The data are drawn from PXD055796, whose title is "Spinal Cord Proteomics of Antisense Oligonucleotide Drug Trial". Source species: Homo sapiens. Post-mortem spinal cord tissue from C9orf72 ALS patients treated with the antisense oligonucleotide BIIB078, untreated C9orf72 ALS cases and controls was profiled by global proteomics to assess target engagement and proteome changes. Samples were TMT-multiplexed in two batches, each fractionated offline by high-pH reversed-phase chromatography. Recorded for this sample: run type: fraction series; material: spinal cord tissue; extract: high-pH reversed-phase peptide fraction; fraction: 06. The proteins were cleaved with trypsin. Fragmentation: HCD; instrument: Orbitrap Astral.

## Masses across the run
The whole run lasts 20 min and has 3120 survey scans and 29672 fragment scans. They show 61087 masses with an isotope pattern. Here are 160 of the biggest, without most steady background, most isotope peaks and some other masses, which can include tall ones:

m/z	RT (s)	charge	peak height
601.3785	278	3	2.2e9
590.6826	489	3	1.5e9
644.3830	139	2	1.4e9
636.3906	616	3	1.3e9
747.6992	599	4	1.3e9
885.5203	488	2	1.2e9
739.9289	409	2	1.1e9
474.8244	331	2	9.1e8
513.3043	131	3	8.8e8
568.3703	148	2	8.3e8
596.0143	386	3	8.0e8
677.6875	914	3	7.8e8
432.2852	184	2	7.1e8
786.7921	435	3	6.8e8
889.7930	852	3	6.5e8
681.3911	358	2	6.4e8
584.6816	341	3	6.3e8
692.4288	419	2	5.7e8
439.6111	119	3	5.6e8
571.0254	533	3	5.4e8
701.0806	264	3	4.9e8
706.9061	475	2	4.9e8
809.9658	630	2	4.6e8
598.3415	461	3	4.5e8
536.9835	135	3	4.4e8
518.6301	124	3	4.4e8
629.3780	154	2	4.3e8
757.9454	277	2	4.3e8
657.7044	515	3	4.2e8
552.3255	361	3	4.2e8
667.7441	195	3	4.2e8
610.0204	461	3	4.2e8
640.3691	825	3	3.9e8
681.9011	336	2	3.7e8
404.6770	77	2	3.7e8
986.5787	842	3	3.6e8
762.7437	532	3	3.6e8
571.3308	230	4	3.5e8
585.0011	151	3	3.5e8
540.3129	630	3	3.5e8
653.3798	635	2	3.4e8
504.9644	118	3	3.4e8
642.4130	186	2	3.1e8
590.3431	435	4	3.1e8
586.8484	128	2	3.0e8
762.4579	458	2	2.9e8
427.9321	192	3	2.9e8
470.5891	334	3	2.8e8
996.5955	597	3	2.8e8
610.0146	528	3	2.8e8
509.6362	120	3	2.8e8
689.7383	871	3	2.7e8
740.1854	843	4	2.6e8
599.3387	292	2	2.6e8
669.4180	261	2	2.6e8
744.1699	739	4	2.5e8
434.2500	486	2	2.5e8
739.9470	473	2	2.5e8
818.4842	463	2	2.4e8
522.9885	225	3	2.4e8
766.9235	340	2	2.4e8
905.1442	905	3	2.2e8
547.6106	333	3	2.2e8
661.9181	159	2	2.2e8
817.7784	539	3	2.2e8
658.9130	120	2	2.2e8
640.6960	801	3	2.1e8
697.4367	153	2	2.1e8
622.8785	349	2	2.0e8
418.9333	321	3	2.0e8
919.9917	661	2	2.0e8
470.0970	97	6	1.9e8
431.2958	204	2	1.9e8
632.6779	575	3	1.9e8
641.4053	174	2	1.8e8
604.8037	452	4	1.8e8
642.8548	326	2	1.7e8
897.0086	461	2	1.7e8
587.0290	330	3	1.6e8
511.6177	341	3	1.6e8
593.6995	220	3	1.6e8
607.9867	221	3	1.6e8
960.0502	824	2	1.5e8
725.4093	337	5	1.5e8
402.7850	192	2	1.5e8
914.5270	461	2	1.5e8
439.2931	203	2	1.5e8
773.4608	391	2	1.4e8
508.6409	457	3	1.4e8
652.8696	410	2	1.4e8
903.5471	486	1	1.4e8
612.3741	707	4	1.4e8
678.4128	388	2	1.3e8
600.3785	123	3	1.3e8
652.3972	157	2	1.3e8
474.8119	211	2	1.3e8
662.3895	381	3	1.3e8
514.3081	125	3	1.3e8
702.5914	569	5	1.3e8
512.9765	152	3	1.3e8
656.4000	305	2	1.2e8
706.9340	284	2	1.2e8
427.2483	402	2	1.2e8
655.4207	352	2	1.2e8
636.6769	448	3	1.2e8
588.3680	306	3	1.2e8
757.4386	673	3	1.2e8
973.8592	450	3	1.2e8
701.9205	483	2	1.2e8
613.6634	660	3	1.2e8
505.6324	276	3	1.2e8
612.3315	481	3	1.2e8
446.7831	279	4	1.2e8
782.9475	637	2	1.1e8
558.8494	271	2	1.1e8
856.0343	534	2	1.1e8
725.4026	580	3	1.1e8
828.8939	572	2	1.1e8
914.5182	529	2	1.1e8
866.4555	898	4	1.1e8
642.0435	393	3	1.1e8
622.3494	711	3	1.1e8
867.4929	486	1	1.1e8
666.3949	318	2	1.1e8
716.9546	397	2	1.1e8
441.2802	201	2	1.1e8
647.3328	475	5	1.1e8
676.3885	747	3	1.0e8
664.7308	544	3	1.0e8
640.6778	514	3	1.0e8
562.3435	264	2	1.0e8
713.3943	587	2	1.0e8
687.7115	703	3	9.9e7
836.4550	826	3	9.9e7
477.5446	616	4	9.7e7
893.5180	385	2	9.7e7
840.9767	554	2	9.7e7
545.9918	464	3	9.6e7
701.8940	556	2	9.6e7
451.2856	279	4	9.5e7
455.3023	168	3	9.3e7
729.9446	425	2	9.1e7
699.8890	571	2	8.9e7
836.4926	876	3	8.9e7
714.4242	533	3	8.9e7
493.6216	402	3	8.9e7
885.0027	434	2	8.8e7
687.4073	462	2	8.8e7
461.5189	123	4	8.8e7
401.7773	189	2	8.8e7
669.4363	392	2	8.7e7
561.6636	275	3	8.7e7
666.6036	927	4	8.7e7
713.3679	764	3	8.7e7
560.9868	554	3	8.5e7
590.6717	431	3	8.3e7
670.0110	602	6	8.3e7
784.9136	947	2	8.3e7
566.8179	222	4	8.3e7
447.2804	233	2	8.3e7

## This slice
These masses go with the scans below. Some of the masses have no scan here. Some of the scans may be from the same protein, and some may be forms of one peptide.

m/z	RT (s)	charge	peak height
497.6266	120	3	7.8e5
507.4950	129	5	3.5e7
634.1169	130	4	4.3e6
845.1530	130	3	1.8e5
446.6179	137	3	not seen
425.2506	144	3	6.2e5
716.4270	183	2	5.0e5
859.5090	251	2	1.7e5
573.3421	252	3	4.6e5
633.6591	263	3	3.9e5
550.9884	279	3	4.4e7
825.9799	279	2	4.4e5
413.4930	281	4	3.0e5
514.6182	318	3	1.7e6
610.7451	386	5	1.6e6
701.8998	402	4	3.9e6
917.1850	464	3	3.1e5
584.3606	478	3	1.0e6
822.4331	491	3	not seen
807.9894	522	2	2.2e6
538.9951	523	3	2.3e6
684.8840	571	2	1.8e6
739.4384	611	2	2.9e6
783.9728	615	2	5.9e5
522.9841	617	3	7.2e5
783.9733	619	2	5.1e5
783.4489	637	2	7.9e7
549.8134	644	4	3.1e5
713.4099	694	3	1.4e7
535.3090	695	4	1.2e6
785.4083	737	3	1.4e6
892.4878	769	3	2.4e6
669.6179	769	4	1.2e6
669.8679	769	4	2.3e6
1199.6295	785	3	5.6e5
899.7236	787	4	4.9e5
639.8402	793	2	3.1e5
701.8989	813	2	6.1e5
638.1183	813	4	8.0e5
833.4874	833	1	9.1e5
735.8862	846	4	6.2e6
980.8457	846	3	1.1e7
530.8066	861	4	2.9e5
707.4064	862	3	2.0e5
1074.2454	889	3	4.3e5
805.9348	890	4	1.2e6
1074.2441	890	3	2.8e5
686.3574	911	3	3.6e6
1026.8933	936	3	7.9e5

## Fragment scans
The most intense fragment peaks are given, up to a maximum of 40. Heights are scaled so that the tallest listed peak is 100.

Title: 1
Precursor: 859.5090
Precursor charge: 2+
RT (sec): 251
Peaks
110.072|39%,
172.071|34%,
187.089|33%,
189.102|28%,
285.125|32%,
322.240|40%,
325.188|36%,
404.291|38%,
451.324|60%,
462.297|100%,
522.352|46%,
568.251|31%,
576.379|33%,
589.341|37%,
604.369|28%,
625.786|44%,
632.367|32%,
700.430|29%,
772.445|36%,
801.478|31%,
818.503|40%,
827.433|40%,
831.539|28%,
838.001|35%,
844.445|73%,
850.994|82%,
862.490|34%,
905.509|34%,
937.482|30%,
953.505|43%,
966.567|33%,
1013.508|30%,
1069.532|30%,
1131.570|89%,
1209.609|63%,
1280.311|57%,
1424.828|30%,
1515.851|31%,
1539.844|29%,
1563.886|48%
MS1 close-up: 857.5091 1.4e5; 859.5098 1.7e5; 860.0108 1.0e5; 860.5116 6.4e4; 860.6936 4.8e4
Potential peptides: {"(tmtpro)-R(cit)AALTQYSAK(tmtpro)": "good"}
Source protein: SRC kinase signaling inhibitor 1 (SRCIN1, Q9C0H9)
Fragment assignments:
y1	451.324
b1	462.297
y2	522.352
a3	576.379
b3	604.369
b4-NH3	700.430
y4	772.445
b5-NH3	801.478
b5	818.503
p-NH3(2+)	850.994

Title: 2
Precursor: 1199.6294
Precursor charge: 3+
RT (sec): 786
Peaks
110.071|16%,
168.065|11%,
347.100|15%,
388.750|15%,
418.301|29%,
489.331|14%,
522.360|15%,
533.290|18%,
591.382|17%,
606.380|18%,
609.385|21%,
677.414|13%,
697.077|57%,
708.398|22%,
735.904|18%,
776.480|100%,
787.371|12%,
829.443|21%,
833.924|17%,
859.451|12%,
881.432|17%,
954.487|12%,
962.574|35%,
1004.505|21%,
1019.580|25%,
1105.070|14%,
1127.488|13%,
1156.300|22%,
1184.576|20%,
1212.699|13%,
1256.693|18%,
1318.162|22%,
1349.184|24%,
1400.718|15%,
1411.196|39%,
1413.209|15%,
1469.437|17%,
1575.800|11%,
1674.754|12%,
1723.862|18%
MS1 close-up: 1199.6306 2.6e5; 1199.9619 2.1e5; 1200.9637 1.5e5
Potential peptides: {"(tmtpro)-ITSAVWGPLGEC(cam)IIAGHESGELNQYSAK(tmtpro) at M+1": "firm"}
Source protein: Eukaryotic translation initiation factor 3 subunit I (EIF3I, Q13347)
Fragment assignments:
immonium H	110.071
int(GEC(cam))	347.100
b1	418.301
y2	522.360
y3-H2O	591.382
b3	606.380
y3	609.385
b4	677.414
b5	776.480
y12(2+)	833.924
y15(2+)	954.487
b6	962.574
b7	1019.580
y8	1256.693
y10	1400.718
b12	1575.800
y13	1723.862

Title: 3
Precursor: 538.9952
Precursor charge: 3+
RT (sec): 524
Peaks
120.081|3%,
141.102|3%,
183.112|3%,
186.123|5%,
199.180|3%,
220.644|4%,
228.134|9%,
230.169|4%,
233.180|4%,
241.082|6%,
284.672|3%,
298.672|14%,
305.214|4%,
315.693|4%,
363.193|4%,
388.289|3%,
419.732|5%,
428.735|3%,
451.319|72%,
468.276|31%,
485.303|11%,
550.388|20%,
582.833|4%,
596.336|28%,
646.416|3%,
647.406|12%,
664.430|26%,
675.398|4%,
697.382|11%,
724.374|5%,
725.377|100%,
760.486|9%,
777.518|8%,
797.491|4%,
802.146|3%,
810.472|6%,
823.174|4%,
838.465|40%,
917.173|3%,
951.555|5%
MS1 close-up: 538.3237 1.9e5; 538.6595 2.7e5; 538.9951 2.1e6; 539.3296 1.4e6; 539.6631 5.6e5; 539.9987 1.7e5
Potential peptides: {"(tmtpro)-TLDFGLNVK(tmtpro)": "firm"}
Source protein: LIM domain kinase 2 (LIMK2, P53671)
Fragment assignments:
immonium F	120.081
intact tag	305.214
y1	451.319
y2	550.388
y3-H2O	646.416
y3-NH3	647.406
y3	664.430
y4-NH3	760.486
y4	777.518
a5	810.472
b5	838.465
b6	951.555

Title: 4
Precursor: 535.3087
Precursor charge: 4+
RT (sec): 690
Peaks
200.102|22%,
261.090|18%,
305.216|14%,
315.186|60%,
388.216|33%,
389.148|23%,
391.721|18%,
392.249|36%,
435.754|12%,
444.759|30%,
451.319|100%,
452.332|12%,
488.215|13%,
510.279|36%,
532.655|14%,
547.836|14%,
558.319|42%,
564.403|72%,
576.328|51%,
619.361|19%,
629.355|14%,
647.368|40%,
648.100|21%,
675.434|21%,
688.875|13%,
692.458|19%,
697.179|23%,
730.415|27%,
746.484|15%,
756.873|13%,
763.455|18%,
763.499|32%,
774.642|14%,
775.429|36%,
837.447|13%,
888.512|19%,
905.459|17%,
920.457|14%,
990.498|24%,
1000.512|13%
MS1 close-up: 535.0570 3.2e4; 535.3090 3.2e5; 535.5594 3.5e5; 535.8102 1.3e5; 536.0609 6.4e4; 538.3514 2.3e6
Potential peptides: {"(tmtpro)-SPSAQLMEQVAQLK(tmtpro)": "firm"}
Source protein: Dynactin subunit 1 (DCTN1, Q14203)
Fragment assignments:
int(AQ)	200.102
int(ME)	261.090
intact tag	305.216
int(MEQ)	389.148
b1	392.249
y1	451.319
int(MEQV)	488.215
b3-H2O	558.319
y2	564.403
b3	576.328
b4-H2O	629.355
b4	647.368
y3-NH3	675.434
y3	692.458
y4	763.499
b5	775.429
b6	888.512

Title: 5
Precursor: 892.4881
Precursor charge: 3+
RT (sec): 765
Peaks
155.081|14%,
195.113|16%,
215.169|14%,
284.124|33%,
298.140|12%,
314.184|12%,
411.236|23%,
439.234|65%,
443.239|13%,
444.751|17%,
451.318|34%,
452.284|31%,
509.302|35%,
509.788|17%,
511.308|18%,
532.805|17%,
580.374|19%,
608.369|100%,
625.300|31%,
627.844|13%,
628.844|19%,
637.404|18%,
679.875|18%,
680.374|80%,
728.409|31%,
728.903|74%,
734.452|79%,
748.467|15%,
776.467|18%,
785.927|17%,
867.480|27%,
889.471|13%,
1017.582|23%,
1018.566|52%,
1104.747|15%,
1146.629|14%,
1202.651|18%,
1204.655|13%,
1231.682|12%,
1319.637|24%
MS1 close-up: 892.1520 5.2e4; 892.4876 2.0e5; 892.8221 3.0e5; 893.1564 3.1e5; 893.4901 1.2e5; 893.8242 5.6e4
Potential peptides: {"(tmtpro)-FGVPAEGRTPPPFPGEPWK(tmtpro) at M+1": "good"}
Source protein: Heat shock protein beta-8 (HSPB8, Q9UJY1)
Fragment assignments:
int(PGE)	284.124
int(PAE)	298.140
int(PPPF)	439.234
y1	451.318
b1	452.284
b2	509.302
a3	580.374
b3	608.369
int(PPFPGE)	625.300
y2	637.404
y9(2+)	679.875
y9(2+) iso1	680.374
y10(2+)	728.409
y3	734.452
a5	748.467
b5	776.467
y6	1017.582
y7-H2O	1146.629
b9-NH3	1202.651

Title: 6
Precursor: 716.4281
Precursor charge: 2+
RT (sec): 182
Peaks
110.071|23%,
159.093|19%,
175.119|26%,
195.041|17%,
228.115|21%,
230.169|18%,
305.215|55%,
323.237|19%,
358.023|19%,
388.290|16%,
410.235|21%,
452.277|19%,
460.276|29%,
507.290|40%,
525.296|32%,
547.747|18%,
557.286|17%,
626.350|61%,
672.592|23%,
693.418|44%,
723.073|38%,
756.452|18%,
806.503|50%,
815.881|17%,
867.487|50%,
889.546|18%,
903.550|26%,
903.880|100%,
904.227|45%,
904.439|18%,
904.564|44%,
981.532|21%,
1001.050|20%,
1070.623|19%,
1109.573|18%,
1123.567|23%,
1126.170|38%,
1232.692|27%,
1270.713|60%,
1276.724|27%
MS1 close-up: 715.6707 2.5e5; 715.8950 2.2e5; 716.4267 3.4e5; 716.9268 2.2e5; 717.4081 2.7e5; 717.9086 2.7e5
Potential peptides: {"(tmtpro)-GYTLQNK(tmtpro)": "firm"}
Source protein: Dedicator of cytokinesis protein 5 (DOCK5, Q9H7D0)
Fragment assignments:
intact tag	305.215
b2-H2O	507.290
b2	525.296
b3	626.350
y3	693.418
y4	806.503
b5	867.487
y5-H2O	889.546
b6	981.532
y6	1070.623

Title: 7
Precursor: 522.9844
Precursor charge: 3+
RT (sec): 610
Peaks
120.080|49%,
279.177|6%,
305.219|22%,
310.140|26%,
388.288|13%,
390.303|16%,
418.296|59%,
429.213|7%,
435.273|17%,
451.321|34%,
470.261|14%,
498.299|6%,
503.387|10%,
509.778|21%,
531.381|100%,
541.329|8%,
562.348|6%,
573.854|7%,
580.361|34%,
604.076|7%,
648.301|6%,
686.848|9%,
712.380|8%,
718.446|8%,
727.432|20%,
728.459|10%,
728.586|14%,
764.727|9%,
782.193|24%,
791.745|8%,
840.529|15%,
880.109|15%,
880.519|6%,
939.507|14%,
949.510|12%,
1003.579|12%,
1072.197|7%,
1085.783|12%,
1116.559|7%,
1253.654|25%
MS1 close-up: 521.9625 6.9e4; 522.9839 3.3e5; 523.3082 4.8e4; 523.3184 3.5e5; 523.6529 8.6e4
Potential peptides: {"(tmtpro)-LLPPDFEK(tmtpro)": "firm"}
Source protein: SH3 domain-containing kinase-binding protein 1 (SH3KBP1, Q96B97)
Fragment assignments:
immonium F	120.080
int(PPD)	310.140
a1	390.303
b1	418.296
y1	451.321
y5(2+)	470.261
a2	503.387
y6-H2O(2+)	509.778
b2	531.381
y2-H2O	562.348
y2	580.361
y3	727.432
b5	840.529
y5	939.507

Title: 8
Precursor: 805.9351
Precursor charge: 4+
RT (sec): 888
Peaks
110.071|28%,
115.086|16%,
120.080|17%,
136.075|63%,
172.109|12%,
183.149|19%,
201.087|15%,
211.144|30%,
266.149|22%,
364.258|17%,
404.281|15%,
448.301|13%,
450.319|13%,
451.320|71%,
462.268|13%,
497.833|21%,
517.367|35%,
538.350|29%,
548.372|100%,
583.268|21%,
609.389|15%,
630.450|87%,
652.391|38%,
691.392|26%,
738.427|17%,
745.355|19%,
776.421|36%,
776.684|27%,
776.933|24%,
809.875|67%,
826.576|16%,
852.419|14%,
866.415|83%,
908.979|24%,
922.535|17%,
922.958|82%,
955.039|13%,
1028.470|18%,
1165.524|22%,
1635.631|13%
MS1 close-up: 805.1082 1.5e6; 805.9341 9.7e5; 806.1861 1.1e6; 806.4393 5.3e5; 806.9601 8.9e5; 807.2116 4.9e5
Potential peptides: {"(tmtpro)-SMDENFHPLNELIPLVYIQDPK(tmtpro)": "good"}
Source protein: Alpha-2-macroglobulin (A2M, P01023)
Fragment assignments:
immonium H	110.071
immonium F	120.080
immonium Y	136.075
int(PL-CO)	183.149
int(PL)	211.144
y1	451.320
y2	548.372
b7(2+)	583.268
b10(2+)	745.355
b11(2+)	809.875
b12(2+)	866.415
b13(2+)	922.958
b6	1028.470
b7	1165.524

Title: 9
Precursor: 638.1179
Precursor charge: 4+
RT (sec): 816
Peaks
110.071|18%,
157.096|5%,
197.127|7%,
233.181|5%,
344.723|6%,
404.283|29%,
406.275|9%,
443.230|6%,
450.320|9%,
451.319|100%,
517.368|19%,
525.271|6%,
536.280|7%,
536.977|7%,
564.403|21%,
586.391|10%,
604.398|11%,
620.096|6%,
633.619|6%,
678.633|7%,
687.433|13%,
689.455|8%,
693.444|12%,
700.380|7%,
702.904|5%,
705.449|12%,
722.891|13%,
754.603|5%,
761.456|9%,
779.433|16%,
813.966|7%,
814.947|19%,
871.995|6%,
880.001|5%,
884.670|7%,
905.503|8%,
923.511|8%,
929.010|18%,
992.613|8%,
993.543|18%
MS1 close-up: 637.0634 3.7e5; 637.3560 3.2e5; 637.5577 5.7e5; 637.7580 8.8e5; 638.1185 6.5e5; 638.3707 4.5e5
Potential peptides: {"(tmtpro)-VISTMSVGIDHLALDEIK(tmtpro)": "firm"}
Source protein: Glyoxylate reductase/hydroxypyruvate reductase (GRHPR, Q9UBQ7)
Fragment assignments:
immonium H	110.071
int(VG)	157.096
b1	404.283
y1	451.319
b2	517.368
y2	564.403
b3-H2O	586.391
b3	604.398
p-H2O(4+)	633.619
b4-H2O	687.433
y3	693.444
b4	705.449
b11(2+)	722.891
b12(2+)	779.433
y12(2+)	813.966
b13(2+)	814.947
b6-H2O	905.503
b6	923.511
b15(2+)	929.010
b16(2+)	993.543

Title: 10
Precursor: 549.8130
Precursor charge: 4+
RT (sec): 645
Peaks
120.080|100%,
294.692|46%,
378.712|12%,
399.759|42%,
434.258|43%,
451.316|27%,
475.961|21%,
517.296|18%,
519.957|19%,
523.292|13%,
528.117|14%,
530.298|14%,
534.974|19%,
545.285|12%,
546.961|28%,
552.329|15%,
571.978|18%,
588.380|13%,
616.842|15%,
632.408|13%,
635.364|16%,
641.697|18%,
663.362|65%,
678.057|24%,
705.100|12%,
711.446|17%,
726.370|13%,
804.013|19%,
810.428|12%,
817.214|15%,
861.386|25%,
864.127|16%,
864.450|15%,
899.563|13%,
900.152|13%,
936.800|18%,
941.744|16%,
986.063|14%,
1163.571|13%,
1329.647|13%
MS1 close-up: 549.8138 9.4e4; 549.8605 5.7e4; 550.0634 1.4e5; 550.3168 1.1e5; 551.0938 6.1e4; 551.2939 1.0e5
Potential peptides: {"(tmtpro)-ETQFAQIFEPLHK(tmtpro)": "firm"}
Source protein: Sister chromatid cohesion protein PDS5 homolog B (PDS5B, Q9NTI5)
Fragment assignments:
immonium F	120.080
y2(2+)	294.692
y4(2+)	399.759
b1	434.258
y1	451.316
b2-H2O	517.296
y2	588.380
a3	635.364
b3	663.362
b4	810.428

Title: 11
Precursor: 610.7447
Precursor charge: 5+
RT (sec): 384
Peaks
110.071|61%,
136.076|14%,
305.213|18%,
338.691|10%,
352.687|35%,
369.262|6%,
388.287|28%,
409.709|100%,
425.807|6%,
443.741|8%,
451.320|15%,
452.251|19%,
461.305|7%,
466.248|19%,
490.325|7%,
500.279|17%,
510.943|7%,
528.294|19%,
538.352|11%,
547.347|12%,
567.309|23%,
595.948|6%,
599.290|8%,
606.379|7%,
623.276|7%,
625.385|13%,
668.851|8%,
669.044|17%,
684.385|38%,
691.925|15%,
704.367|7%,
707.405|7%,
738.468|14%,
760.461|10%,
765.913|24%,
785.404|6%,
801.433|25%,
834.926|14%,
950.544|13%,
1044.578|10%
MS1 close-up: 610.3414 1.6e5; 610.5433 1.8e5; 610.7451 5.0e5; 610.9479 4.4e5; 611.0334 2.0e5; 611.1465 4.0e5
Potential peptides: {"(tmtpro)-FN(deam)HNLLPSETAHK(tmtpro)PDLSSK(tmtpro) at M+1": "good"}
Source protein: Tight junction protein 1 (TJP1, Q07157)
Fragment assignments:
immonium H	110.071
intact tag	305.213
b3(2+)	352.687
b4(2+)	409.709
y1	451.320
b5(2+)	466.248
y2	538.352
b2	567.309
int(PSETAH)	623.276
y3	625.385
y13(3+)	669.044
y7(2+)	691.925
b3	704.367
y4	738.468
y8(2+)	760.461
y6	950.544
b6	1044.578

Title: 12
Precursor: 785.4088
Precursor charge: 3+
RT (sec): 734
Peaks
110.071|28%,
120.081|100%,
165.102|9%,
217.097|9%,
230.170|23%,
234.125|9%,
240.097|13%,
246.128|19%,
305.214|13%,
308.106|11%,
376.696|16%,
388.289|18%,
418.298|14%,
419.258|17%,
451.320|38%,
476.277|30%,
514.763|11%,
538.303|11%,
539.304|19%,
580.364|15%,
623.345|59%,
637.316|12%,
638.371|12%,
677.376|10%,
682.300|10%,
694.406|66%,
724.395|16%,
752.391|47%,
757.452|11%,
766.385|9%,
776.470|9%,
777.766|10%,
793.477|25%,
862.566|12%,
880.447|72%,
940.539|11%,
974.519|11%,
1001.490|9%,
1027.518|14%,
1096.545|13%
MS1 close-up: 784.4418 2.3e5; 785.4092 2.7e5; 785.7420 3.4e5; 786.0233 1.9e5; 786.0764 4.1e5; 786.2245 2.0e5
Potential peptides: {"(tmtpro)-NGFEQFC(cam)INFVNEK(tmtpro)": "firm"}
Source protein: Unconventional myosin-Ie (MYO1E, Q12965) (or a close relative)
Fragment assignments:
immonium F	120.081
intact tag	305.214
int(FC(cam))	308.106
b1	419.258
y1	451.320
b2	476.277
y2	580.364
b3	623.345
y3-NH3	677.376
y3	694.406
a4	724.395
b4	752.391
y4	793.477
b5	880.447
y5	940.539
b6	1027.518

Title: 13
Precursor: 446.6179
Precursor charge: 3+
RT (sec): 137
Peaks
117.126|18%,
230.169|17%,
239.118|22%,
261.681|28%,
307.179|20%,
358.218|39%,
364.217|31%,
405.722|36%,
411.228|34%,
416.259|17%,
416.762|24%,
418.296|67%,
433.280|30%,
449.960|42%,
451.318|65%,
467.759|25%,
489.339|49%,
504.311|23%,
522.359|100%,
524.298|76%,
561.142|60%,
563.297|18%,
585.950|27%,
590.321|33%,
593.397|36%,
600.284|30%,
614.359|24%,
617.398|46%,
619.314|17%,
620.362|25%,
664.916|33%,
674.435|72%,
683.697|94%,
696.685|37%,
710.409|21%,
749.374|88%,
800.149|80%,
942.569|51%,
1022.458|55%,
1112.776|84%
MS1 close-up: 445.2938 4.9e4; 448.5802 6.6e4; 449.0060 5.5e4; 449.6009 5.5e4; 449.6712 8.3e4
Potential peptides: {"(tmtpro)-IAQQAAK(tmtpro)": "good", "(tmtpro)-LAQQAAK(tmtpro)": "speculative"}
The sequence fits with Ile and with Leu.
Source protein: DNA repair protein RAD50 (RAD50, Q92878) (or a close relative)
Fragment assignments for the leading candidate:
y2(2+)	261.681
b1	418.296
y1	451.318
b2	489.339
y2	522.359
y3	593.397
b3	617.398

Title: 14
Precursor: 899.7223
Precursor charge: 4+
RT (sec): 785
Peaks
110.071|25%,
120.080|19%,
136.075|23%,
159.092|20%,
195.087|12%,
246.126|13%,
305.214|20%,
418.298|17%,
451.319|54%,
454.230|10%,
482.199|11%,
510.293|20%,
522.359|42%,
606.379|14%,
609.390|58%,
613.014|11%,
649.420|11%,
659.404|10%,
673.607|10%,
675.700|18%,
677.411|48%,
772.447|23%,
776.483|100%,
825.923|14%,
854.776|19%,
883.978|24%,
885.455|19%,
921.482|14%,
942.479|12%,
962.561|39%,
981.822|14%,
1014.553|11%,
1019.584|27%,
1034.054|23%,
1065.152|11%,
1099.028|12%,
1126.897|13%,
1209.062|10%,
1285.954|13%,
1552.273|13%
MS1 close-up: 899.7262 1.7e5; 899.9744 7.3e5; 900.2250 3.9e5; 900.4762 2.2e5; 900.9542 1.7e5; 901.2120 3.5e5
Potential peptides: {"(tmtpro)-ITSAVWGPLGEC(cam)IIAGHESGELNQYSAK(tmtpro)": "good"}
Source protein: Eukaryotic translation initiation factor 3 subunit I (EIF3I, Q13347)
Fragment assignments:
immonium H	110.071
immonium Y	136.075
immonium W	159.092
int(GH)	195.087
intact tag	305.214
b1	418.298
y1	451.319
y2	522.359
b3	606.379
y3	609.390
a4	649.420
b4-H2O	659.404
b4	677.411
y4	772.447
b5	776.483
b6	962.561
y6	1014.553
b7	1019.584
b17(2+)	1034.054

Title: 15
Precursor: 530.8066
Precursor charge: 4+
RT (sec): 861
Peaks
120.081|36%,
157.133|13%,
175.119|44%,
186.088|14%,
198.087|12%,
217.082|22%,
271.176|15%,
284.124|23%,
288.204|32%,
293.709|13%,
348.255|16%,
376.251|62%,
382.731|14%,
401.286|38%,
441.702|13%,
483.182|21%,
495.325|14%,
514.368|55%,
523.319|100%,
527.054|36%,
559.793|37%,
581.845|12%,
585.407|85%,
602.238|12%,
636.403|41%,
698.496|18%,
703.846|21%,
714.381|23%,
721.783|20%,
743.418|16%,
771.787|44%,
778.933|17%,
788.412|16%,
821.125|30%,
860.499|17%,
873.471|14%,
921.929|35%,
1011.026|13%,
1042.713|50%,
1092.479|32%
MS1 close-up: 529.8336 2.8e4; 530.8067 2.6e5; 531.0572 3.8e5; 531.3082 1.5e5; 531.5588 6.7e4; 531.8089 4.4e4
Potential peptides: {"(tmtpro)-AFLQGGQEATDIALLLR": "firm"}
Source protein: Dynactin subunit 1 (DCTN1, Q14203)
Fragment assignments:
immonium F	120.081
y1	175.119
int(QG)	186.088
int(TD)	217.082
y2-NH3	271.176
y2	288.204
a1	348.255
b1	376.251
y3	401.286
a2	495.325
y4	514.368
b2	523.319
y5	585.407
b3	636.403
y6	698.496
b6-H2O	860.499

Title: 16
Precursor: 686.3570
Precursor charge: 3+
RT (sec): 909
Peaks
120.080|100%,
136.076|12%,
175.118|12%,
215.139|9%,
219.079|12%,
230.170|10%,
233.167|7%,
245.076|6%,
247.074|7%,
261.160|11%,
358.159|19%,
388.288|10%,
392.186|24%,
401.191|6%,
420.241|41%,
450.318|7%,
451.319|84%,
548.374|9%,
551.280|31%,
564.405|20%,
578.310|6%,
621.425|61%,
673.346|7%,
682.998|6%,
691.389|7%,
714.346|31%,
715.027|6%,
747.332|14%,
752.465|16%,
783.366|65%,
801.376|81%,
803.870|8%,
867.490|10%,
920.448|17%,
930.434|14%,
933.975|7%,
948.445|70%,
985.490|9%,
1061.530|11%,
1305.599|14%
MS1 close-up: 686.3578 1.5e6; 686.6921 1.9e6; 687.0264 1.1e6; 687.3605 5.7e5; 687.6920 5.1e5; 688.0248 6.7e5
Potential peptides: {"(tmtpro)-DMYSFLEDMGLK(tmtpro)": "firm"}
Source protein: Alpha-2-macroglobulin (A2M, P01023)
Fragment assignments:
immonium F	120.080
immonium Y	136.076
int(DM-CO)	219.079
int(FL-CO)	233.167
int(ED)	245.076
int(DM)	247.074
int(FL)	261.160
int(LED)	358.159
b1	420.241
y1	451.319
b2	551.280
y2	564.405
y3	621.425
b3	714.346
y4	752.465
b4-H2O	783.366
b4	801.376
y5	867.490
a5	920.448
b5-H2O	930.434
b5	948.445
b6	1061.530
b8	1305.599

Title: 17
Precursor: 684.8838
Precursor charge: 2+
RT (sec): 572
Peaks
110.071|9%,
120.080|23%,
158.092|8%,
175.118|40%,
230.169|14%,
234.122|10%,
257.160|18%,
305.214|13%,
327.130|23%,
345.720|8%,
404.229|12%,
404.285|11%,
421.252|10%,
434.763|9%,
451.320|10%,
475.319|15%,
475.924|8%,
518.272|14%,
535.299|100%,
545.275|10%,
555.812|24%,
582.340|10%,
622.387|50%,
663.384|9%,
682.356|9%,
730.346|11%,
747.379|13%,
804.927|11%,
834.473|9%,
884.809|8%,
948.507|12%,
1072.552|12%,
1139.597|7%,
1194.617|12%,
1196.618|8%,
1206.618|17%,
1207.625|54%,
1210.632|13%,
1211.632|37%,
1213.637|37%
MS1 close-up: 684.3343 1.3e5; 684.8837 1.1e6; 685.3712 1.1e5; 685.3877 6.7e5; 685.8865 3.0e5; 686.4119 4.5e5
Potential peptides: {"(tmtpro)-GLFPDNFVR": "firm"}
Source protein: SH3 domain-containing kinase-binding protein 1 (SH3KBP1, Q96B97)
Fragment assignments:
immonium F	120.080
y1-NH3	158.092
y1	175.118
y2-NH3	257.160
intact tag	305.214
int(PDN)	327.130
y3-NH3	404.229
y3	421.252
b2	475.319
y4-NH3	518.272
y4	535.299
b3	622.387
y6-NH3	730.346
y6	747.379
b5	834.473
b6	948.507

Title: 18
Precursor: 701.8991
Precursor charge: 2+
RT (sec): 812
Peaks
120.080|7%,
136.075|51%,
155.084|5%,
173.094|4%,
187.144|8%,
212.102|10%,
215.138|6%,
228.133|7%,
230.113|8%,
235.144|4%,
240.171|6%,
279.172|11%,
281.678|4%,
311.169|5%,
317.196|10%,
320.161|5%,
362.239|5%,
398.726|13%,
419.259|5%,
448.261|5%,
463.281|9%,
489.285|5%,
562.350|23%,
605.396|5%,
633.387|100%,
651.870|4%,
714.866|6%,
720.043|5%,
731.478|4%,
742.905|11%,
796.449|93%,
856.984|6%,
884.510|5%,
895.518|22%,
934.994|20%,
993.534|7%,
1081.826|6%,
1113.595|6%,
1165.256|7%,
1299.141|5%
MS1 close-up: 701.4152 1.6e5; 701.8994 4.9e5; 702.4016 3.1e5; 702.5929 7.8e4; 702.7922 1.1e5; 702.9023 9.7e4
Potential peptides: {"(tmtpro)-GTVAYVGATLF": "firm"}
Source protein: Dynactin subunit 1 (DCTN1, Q14203)
Fragment assignments:
immonium F	120.080
immonium Y	136.075
int(TL-CO)	187.144
int(GAT-H2O)	212.102
int(TL)	215.138
int(VGA)	228.133
int(GAT)	230.113
y2	279.172
int(YVG)	320.161
b1	362.239
b2	463.281
b3	562.350
a4	605.396
b4	633.387
b5	796.449
b6	895.518

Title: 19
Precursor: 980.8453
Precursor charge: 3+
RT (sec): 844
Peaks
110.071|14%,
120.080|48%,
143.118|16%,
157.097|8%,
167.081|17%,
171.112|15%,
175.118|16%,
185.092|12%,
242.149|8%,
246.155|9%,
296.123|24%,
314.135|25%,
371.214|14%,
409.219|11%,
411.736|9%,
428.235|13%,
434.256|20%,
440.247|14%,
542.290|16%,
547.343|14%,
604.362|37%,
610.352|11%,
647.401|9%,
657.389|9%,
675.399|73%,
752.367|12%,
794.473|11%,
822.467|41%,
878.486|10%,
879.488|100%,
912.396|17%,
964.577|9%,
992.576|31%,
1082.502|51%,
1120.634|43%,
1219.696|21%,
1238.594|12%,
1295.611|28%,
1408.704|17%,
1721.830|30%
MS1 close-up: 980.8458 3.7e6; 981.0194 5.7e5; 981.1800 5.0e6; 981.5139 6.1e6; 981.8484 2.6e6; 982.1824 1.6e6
Potential peptides: {"(tmtpro)-ELGAFGLQVPSELGGVGLC(cam)NTQYAR": "firm"}
Source protein: Very long-chain specific acyl-CoA dehydrogenase, mitochondrial (ACADVL, P49748)
Fragment assignments:
immonium F	120.080
int(LG-CO)	143.118
int(GV)	157.097
int(PS-H2O)	167.081
int(LG)	171.112
y1	175.118
int(PS)	185.092
int(LQ)	242.149
y2	246.155
int(PSE-H2O)	296.123
int(PSE)	314.135
y3	409.219
b1	434.256
b2	547.343
b3	604.362
a4	647.401
b4-H2O	657.389
b4	675.399
y6	752.367
a5	794.473
b5	822.467
b6	879.488
y7	912.396
a7	964.577
b7	992.576
y9	1082.502
b8	1120.634
b9	1219.696
y11	1238.594
y12	1295.611
y13	1408.704
y16	1721.830

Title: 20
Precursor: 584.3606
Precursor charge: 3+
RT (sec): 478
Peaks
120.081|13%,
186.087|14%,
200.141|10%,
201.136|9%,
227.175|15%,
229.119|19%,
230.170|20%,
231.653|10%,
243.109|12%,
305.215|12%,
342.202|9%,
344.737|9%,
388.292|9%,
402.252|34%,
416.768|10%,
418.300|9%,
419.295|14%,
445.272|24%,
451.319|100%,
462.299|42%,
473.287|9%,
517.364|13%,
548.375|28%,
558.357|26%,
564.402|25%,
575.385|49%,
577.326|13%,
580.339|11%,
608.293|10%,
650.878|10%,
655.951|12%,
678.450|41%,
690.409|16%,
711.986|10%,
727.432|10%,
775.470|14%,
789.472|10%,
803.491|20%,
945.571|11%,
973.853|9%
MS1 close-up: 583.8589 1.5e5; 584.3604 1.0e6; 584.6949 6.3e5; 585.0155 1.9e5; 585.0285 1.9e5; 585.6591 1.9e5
Potential peptides: {"(tmtpro)-R(cit)ILDAAGANLK(tmtpro)": "good"}
Source protein: Glyoxylate reductase/hydroxypyruvate reductase (GRHPR, Q9UBQ7)
Fragment assignments:
int(AN)	186.087
int(IL)	227.175
int(LD)	229.119
b1(2+)	231.653
int(GAN)	243.109
intact tag	305.215
int(ILD)	342.202
b3(2+)	344.737
b4(2+)	402.252
y1	451.319
b1	462.299
b6(2+)	473.287
b2-NH3	558.357
y2	564.402
b2	575.385
y9-NH3(2+)	580.339
b10(2+)	650.878
y3	678.450
y5-NH3	789.472
b4	803.491
b6	945.571

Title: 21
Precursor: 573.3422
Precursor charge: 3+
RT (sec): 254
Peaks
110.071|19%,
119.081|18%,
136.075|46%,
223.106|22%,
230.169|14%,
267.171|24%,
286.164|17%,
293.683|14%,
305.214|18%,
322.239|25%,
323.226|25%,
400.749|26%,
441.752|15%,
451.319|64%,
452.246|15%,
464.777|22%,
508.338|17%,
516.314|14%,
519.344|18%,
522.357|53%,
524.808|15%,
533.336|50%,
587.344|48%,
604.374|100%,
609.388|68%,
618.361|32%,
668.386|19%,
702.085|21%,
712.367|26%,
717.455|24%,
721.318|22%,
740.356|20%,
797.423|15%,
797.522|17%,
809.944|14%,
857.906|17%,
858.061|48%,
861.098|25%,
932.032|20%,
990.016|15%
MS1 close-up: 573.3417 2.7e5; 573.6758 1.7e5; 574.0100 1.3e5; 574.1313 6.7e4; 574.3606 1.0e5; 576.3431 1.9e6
The same neutral mass as scan 1, in a different charge state and at about the same time. Recurring here: scan 1's b3, y1 and y2.
Potential peptides: {"(tmtpro)-R(cit)AALTQYSAK(tmtpro)": "good"}
Source protein: SRC kinase signaling inhibitor 1 (SRCIN1, Q9C0H9)
Fragment assignments:
immonium Y	136.075
b2(2+)	267.171
b3-H2O(2+)	293.683
intact tag	305.214
b5-H2O(2+)	400.749
y5-H2O(2+)	441.752
y1	451.319
b6-H2O(2+)	464.777
b2-NH3	516.314
y2	522.357
b2	533.336
b3-NH3	587.344
b3	604.374
y3	609.388
b4	717.455

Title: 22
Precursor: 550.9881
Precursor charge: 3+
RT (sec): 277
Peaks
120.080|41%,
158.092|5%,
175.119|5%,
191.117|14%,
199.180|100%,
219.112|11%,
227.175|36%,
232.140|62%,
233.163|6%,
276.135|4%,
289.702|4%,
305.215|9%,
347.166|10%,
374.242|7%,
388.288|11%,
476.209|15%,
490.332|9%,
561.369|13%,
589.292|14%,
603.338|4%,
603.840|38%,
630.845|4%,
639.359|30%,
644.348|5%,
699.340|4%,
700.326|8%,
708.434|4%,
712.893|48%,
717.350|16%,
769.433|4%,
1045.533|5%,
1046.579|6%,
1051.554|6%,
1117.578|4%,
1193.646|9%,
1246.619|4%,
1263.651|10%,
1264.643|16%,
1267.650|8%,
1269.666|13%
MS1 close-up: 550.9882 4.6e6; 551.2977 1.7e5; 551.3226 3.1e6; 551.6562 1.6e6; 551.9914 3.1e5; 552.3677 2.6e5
Potential peptides: {"LIFAGK(tmtpro)QLEDGR": "firm"}
Source protein: Ubiquitin-ribosomal protein eL40 fusion protein (UBA52, P62987) (or a close relative)
Fragment assignments:
immonium F	120.080
y1-NH3	158.092
y1	175.119
int(FA-CO)	191.117
a2	199.180
int(FA)	219.112
b2	227.175
y2	232.140
int(FAG)	276.135
intact tag	305.215
y3	347.166
b3	374.242
y4	476.209
int(GK(tmtpro))	490.332
int(K(tmtpro)Q)	561.369
y5	589.292
y8(2+)	603.840
y9-NH3(2+)	630.845
y9(2+)	639.359
y6-H2O	699.340
y6-NH3	700.326
int(FAGK(tmtpro))	708.434
y10(2+)	712.893
y6	717.350
y11(2+)	769.433

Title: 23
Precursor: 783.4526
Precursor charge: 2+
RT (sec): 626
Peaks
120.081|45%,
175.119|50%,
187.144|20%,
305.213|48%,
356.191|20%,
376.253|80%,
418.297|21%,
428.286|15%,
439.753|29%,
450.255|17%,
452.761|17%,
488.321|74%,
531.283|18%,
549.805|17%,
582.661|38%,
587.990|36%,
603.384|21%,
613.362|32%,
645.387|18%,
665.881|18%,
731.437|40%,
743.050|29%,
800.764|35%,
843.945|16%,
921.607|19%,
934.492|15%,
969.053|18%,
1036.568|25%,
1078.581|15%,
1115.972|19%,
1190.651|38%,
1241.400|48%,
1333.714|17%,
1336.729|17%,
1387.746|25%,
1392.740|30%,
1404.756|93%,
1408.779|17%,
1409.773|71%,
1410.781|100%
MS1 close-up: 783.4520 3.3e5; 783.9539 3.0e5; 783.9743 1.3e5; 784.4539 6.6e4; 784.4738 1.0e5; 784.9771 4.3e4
Potential peptides: {"(tmtpro)-AINQFAEVLTR": "firm"}
Source protein: Dedicator of cytokinesis protein 5 (DOCK5, Q9H7D0)
Fragment assignments:
immonium F	120.081
y1	175.119
intact tag	305.213
int(INQ)	356.191
b1	376.253
y4	488.321
b3	603.384
b4	731.437
b7	1078.581
y10	1190.651

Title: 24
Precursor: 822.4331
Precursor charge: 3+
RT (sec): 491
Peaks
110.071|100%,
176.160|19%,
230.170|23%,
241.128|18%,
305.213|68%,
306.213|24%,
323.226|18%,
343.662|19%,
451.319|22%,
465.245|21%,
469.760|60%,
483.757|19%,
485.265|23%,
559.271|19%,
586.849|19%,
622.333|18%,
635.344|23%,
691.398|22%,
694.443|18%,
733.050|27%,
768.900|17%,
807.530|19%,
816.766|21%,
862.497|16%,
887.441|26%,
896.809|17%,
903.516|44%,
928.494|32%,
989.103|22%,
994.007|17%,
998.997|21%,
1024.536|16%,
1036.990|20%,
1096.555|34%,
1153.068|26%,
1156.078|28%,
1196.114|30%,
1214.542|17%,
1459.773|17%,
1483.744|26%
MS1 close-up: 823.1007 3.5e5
Potential peptides: {"(tmtpro)-C(cam)IGITIETRPDYC(cam)MK(tmtpro)": "good"}
Source protein: Elongator complex protein 3 (ELP3, Q9H9T3)
Fragment assignments:
intact tag	305.213
y1	451.319
b1	465.245
y6(2+)	559.271
b3	635.344
p-NH3(3+)	816.766
y4-H2O	887.441
b14-H2O(2+)	998.997

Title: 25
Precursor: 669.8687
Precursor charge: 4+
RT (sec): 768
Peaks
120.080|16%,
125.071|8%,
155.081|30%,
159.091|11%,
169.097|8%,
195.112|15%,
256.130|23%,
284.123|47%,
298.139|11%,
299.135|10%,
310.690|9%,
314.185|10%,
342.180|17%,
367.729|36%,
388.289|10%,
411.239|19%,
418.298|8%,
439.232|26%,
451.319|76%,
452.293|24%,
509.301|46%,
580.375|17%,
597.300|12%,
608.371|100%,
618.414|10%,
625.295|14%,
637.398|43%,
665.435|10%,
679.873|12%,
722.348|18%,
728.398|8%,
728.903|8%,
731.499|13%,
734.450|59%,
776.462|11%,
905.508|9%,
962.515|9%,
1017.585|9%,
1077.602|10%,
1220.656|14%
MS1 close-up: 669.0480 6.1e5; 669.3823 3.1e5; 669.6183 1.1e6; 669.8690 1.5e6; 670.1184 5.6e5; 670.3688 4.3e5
Potential peptides: {"(tmtpro)-FGVPAEGRTPPPFPGEPWK(tmtpro) at M+2": "good"}
Source protein: Heat shock protein beta-8 (HSPB8, Q9UJY1)
Fragment assignments:
immonium F	120.080
int(PG)	155.081
immonium W	159.091
int(PA)	169.097
int(PP)	195.112
int(PGE)	284.123
int(PAE)	298.139
y2-NH3(2+)	310.690
int(PPF)	342.180
y3(2+)	367.729
int(PPPF)	439.232
y1	451.319
b2	509.301
a3	580.375
b3	608.371
int(PPFPGE)	625.295
y2	637.398
y9(2+)	679.873
y10(2+)	728.398
y10(2+) iso1	728.903
y3	734.450
b5	776.462
b6	905.508
b7	962.515

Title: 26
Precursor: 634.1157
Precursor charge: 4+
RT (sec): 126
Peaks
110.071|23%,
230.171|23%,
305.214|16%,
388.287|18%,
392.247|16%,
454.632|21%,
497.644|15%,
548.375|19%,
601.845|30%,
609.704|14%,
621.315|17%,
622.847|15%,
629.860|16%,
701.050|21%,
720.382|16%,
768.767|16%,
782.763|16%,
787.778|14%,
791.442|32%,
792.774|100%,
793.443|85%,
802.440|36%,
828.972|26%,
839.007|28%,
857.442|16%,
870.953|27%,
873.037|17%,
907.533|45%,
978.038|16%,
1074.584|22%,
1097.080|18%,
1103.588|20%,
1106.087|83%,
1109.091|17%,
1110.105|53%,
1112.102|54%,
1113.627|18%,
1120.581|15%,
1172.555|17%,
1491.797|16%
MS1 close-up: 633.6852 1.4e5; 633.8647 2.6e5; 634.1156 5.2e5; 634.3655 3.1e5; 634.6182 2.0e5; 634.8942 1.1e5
Potential peptides: {"(tmtpro)-DNSVHWERPQK(tmtpro)PK(tmtpro)": "firm"}
Source protein: Alpha-2-macroglobulin (A2M, P01023)
Fragment assignments:
immonium H	110.071
intact tag	305.214
a1	392.247
y6(3+)	454.632
y7(3+)	497.644
y2	548.375
b3	621.315
p-NH3(4+)	629.860
b4	720.382
y8(2+)	839.007
b5	857.442
y9(2+)	907.533
b7	1172.555

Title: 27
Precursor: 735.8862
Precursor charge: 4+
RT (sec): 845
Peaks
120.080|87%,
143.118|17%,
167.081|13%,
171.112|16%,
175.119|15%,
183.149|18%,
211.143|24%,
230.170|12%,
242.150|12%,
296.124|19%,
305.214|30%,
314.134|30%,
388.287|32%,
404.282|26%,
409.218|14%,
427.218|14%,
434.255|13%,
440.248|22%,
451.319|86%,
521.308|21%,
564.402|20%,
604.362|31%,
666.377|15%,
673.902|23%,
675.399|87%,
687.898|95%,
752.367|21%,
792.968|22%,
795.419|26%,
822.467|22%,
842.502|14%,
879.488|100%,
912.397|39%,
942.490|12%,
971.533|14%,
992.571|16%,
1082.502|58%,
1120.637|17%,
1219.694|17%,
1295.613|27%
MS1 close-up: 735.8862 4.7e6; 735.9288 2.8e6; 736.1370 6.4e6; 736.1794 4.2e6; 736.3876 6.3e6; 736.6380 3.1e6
Same neutral mass as scan 19, in a different charge state and at about the same time. Recurring here: that scan's b8, b9, y1, y3, y6, y7, y9 and y12.
Potential peptides: {"(tmtpro)-ELGAFGLQVPSELGGVGLC(cam)NTQYAR": "firm"}
Source protein: Very long-chain specific acyl-CoA dehydrogenase, mitochondrial (ACADVL, P49748)
Fragment assignments:
immonium F	120.080
int(LG-CO)	143.118
int(LG)	171.112
y1	175.119
int(LQ)	242.150
int(PSE-H2O)	296.124
intact tag	305.214
int(PSE)	314.134
y3	409.218
int(PSEL)	427.218
b1	434.255
b3	604.362
b4	675.399
y6	752.367
b5	822.467
b6	879.488
y7	912.397
b7	992.571
y9	1082.502
b8	1120.637
b9	1219.694
y12	1295.613

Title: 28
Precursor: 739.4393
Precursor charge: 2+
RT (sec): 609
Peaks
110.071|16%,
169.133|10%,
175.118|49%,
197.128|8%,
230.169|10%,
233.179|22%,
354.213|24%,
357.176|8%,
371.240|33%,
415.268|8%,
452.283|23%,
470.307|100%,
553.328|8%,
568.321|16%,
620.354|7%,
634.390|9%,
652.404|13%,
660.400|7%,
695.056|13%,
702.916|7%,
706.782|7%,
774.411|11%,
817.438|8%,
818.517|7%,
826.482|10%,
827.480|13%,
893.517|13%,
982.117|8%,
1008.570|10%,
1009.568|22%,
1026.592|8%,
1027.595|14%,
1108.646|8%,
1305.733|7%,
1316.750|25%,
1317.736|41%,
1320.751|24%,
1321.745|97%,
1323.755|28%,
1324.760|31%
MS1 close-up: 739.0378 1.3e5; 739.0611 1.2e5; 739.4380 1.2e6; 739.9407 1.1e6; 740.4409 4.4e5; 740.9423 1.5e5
Potential peptides: {"(tmtpro)-FTVLQDVPVR": "firm"}
Source protein: Alpha-2-macroglobulin (A2M, P01023)
Fragment assignments:
y1	175.118
y3-NH3	354.213
int(LQD)	357.176
y3	371.240
b1	452.283
y4	470.307
b2	553.328
b3-H2O	634.390
b3	652.404
y7	826.482
b6	1008.570
y9-NH3	1009.568
y9	1026.592

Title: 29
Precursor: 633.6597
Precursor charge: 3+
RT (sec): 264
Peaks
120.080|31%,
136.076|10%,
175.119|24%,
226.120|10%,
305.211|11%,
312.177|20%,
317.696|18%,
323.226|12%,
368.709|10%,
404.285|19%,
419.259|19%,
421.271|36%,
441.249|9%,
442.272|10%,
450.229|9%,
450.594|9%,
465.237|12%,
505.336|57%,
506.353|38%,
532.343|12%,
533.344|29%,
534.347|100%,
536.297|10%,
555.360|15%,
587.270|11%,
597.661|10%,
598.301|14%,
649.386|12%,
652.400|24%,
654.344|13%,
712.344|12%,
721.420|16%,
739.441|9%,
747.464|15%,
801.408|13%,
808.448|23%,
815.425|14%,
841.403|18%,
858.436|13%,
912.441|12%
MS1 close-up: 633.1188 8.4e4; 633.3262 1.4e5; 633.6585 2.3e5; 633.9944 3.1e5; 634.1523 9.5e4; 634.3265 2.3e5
Potential peptides: {"(tmtpro)-VTFSC(cam)AAGFGQR(cit)HR": "firm"}
Source protein: Dynactin subunit 1 (DCTN1, Q14203)
Fragment assignments:
immonium F	120.080
y1	175.119
y2	312.177
b1	404.285
y8(2+)	465.237
b2	505.336
b3	652.400
y5	654.344
b4-H2O	721.420
b4	739.441
y6	801.408
y7-NH3	841.403
y7	858.436
y8-NH3	912.441

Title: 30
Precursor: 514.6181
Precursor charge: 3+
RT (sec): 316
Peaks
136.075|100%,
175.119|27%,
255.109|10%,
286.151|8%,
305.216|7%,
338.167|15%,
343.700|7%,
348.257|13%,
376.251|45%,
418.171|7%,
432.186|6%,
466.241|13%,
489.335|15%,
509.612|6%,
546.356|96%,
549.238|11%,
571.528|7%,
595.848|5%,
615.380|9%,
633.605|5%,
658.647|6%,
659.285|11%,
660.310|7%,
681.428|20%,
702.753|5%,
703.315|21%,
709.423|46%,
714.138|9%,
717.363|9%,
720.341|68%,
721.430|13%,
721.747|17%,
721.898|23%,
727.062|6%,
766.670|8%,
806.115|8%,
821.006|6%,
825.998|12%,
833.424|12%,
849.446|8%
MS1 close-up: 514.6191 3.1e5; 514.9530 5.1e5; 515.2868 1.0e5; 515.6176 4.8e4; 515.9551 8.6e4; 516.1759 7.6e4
Potential peptides: {"(tmtpro)-AIGYLNT(-h2o)GYQR": "good"}
Source protein: Alpha-2-macroglobulin (A2M, P01023)
Fragment assignments:
immonium Y	136.075
y1	175.119
int(NT(-h2o)G)	255.109
y2-NH3	286.151
intact tag	305.216
a1	348.257
b1	376.251
int(NT(-h2o)GY)	418.171
int(T(-h2o)GYQ)	432.186
y3	466.241
b2	489.335
b3	546.356
a4	681.428
y6-NH3	703.315
b4	709.423
y6	720.341
y7	833.424

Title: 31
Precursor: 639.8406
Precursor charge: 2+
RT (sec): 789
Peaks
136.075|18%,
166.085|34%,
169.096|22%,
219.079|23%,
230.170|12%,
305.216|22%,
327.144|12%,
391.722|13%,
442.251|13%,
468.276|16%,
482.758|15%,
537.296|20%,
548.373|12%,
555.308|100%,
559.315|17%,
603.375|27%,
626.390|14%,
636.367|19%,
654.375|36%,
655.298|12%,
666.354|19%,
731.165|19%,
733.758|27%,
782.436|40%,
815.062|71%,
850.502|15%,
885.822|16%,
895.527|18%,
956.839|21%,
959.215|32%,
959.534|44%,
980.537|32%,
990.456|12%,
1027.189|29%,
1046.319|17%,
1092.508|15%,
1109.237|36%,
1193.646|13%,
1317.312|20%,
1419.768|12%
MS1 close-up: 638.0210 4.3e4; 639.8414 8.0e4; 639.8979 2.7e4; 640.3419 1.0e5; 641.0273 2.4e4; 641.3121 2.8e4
Potential peptides: {"(tmtpro)-YSVQLMSF": "firm"}
Source protein: Lysosome-associated membrane glycoprotein 1 (LAMP1, P11279)
Fragment assignments:
immonium Y	136.075
y1	166.085
intact tag	305.216
b1	468.276
b2-H2O	537.296
b2	555.308
b3-H2O	636.367
b3	654.375
b4	782.436

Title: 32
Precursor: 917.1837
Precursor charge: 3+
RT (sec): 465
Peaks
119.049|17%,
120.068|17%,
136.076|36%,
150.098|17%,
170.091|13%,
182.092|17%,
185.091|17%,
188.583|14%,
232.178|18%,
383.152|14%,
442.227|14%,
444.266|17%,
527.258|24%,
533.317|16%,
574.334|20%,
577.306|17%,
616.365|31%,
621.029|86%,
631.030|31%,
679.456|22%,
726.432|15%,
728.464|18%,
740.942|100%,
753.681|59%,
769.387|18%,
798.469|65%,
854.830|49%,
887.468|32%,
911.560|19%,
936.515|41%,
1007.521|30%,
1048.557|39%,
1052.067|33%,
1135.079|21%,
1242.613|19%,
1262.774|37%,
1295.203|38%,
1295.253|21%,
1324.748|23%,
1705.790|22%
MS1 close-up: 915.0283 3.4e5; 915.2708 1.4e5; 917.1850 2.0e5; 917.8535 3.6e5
Potential peptides: {"(tmtpro)-QLTSQDAK(tmtpro)PTC(cam)LAEFK(tmtpro)": "good"}
Source protein: Protein-tyrosine kinase 2-beta (PTK2B, Q14289)
Fragment assignments:
b8(2+)	740.942
y4	798.469
y5	911.560
b7	1048.557
y13(2+)	1052.067

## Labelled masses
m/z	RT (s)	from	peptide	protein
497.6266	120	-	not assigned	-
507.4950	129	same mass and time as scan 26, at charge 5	(tmtpro)-DNSVHWERPQK(tmtpro)PK(tmtpro)	A2M
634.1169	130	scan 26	(tmtpro)-DNSVHWERPQK(tmtpro)PK(tmtpro)	A2M
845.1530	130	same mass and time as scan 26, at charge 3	(tmtpro)-DNSVHWERPQK(tmtpro)PK(tmtpro)	A2M
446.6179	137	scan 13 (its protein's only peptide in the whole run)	(tmtpro)-IAQQAAK(tmtpro)	RAD50 (or a close relative) (rests on one peptide)
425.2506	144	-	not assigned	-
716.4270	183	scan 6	(tmtpro)-GYTLQNK(tmtpro)	DOCK5
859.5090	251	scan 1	(tmtpro)-R(cit)AALTQYSAK(tmtpro)	SRCIN1
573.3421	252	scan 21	(tmtpro)-R(cit)AALTQYSAK(tmtpro)	SRCIN1
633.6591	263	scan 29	(tmtpro)-VTFSC(cam)AAGFGQR(cit)HR	DCTN1
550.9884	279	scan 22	LIFAGK(tmtpro)QLEDGR	UBA52 (or a close relative)
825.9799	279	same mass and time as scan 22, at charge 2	LIFAGK(tmtpro)QLEDGR	UBA52 (or a close relative)
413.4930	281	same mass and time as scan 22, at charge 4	LIFAGK(tmtpro)QLEDGR	UBA52 (or a close relative)
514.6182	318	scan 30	(tmtpro)-AIGYLNT(-h2o)GYQR	A2M
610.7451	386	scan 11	(tmtpro)-FN(deam)HNLLPSETAHK(tmtpro)PDLSSK(tmtpro) at M+1	TJP1
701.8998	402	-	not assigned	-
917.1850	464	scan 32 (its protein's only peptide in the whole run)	(tmtpro)-QLTSQDAK(tmtpro)PTC(cam)LAEFK(tmtpro)	PTK2B (rests on one peptide)
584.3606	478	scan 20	(tmtpro)-R(cit)ILDAAGANLK(tmtpro)	GRHPR
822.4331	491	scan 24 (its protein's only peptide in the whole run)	(tmtpro)-C(cam)IGITIETRPDYC(cam)MK(tmtpro)	ELP3 (rests on one peptide)
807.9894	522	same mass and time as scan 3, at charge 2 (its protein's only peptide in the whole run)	(tmtpro)-TLDFGLNVK(tmtpro)	LIMK2 (rests on one peptide)
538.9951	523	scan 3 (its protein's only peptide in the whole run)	(tmtpro)-TLDFGLNVK(tmtpro)	LIMK2 (rests on one peptide)
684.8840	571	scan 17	(tmtpro)-GLFPDNFVR	SH3KBP1
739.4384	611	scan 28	(tmtpro)-FTVLQDVPVR	A2M
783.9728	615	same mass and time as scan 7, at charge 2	(tmtpro)-LLPPDFEK(tmtpro)	SH3KBP1
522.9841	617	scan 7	(tmtpro)-LLPPDFEK(tmtpro)	SH3KBP1
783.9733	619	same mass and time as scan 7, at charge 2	(tmtpro)-LLPPDFEK(tmtpro)	SH3KBP1
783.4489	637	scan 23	(tmtpro)-AINQFAEVLTR	DOCK5
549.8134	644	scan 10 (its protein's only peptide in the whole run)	(tmtpro)-ETQFAQIFEPLHK(tmtpro)	PDS5B (rests on one peptide)
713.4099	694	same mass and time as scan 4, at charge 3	(tmtpro)-SPSAQLMEQVAQLK(tmtpro)	DCTN1
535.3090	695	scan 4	(tmtpro)-SPSAQLMEQVAQLK(tmtpro)	DCTN1
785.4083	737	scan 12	(tmtpro)-NGFEQFC(cam)INFVNEK(tmtpro)	MYO1E (or a close relative)
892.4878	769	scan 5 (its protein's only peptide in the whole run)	(tmtpro)-FGVPAEGRTPPPFPGEPWK(tmtpro) at M+1	HSPB8 (rests on one peptide)
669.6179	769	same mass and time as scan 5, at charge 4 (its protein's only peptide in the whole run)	(tmtpro)-FGVPAEGRTPPPFPGEPWK(tmtpro) at M+1	HSPB8 (rests on one peptide)
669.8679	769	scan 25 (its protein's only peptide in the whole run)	(tmtpro)-FGVPAEGRTPPPFPGEPWK(tmtpro) at M+2	HSPB8 (rests on one peptide)
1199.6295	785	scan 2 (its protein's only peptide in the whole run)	(tmtpro)-ITSAVWGPLGEC(cam)IIAGHESGELNQYSAK(tmtpro) at M+1	EIF3I (rests on one peptide)
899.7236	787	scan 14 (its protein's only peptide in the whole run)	(tmtpro)-ITSAVWGPLGEC(cam)IIAGHESGELNQYSAK(tmtpro)	EIF3I (rests on one peptide)
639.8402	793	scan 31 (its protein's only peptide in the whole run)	(tmtpro)-YSVQLMSF	LAMP1 (rests on one peptide)
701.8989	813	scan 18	(tmtpro)-GTVAYVGATLF	DCTN1
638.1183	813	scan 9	(tmtpro)-VISTMSVGIDHLALDEIK(tmtpro)	GRHPR
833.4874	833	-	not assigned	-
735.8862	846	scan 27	(tmtpro)-ELGAFGLQVPSELGGVGLC(cam)NTQYAR	ACADVL
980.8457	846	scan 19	(tmtpro)-ELGAFGLQVPSELGGVGLC(cam)NTQYAR	ACADVL
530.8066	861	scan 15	(tmtpro)-AFLQGGQEATDIALLLR	DCTN1
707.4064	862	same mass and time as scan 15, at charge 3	(tmtpro)-AFLQGGQEATDIALLLR	DCTN1
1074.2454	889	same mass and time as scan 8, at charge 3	(tmtpro)-SMDENFHPLNELIPLVYIQDPK(tmtpro)	A2M
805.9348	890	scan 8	(tmtpro)-SMDENFHPLNELIPLVYIQDPK(tmtpro)	A2M
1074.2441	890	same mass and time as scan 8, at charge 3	(tmtpro)-SMDENFHPLNELIPLVYIQDPK(tmtpro)	A2M
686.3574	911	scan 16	(tmtpro)-DMYSFLEDMGLK(tmtpro)	A2M
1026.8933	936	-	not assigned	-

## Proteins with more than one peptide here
- Scans 4, 15, 18 and 29: 4 peptides of Dynactin subunit 1 (DCTN1, Q14203). These scans cover residues 42-52, 769-785, 1180-1193 and 1248-1261 of its 1278 residues.
- Scans 6 and 23: 2 peptides of Dedicator of cytokinesis protein 5 (DOCK5, Q9H7D0). These scans cover residues 47-53 and 1020-1030 of its 1870 residues.
- Scans 7 and 17: 2 peptides of SH3 domain-containing kinase-binding protein 1 (SH3KBP1, Q96B97). These scans cover residues 46-54 and 325-332 of its 665 residues.
- Scans 8, 16, 26, 28 and 30: 5 peptides of Alpha-2-macroglobulin (A2M, P01023). These scans cover residues 150-171, 665-676, 1004-1014, 1178-1190 and 1431-1440 of its 1474 residues.
- Scans 9 and 20: 2 peptides of Glyoxylate reductase/hydroxypyruvate reductase (GRHPR, Q9UBQ7). These scans cover residues 66-94 of its 328 residues.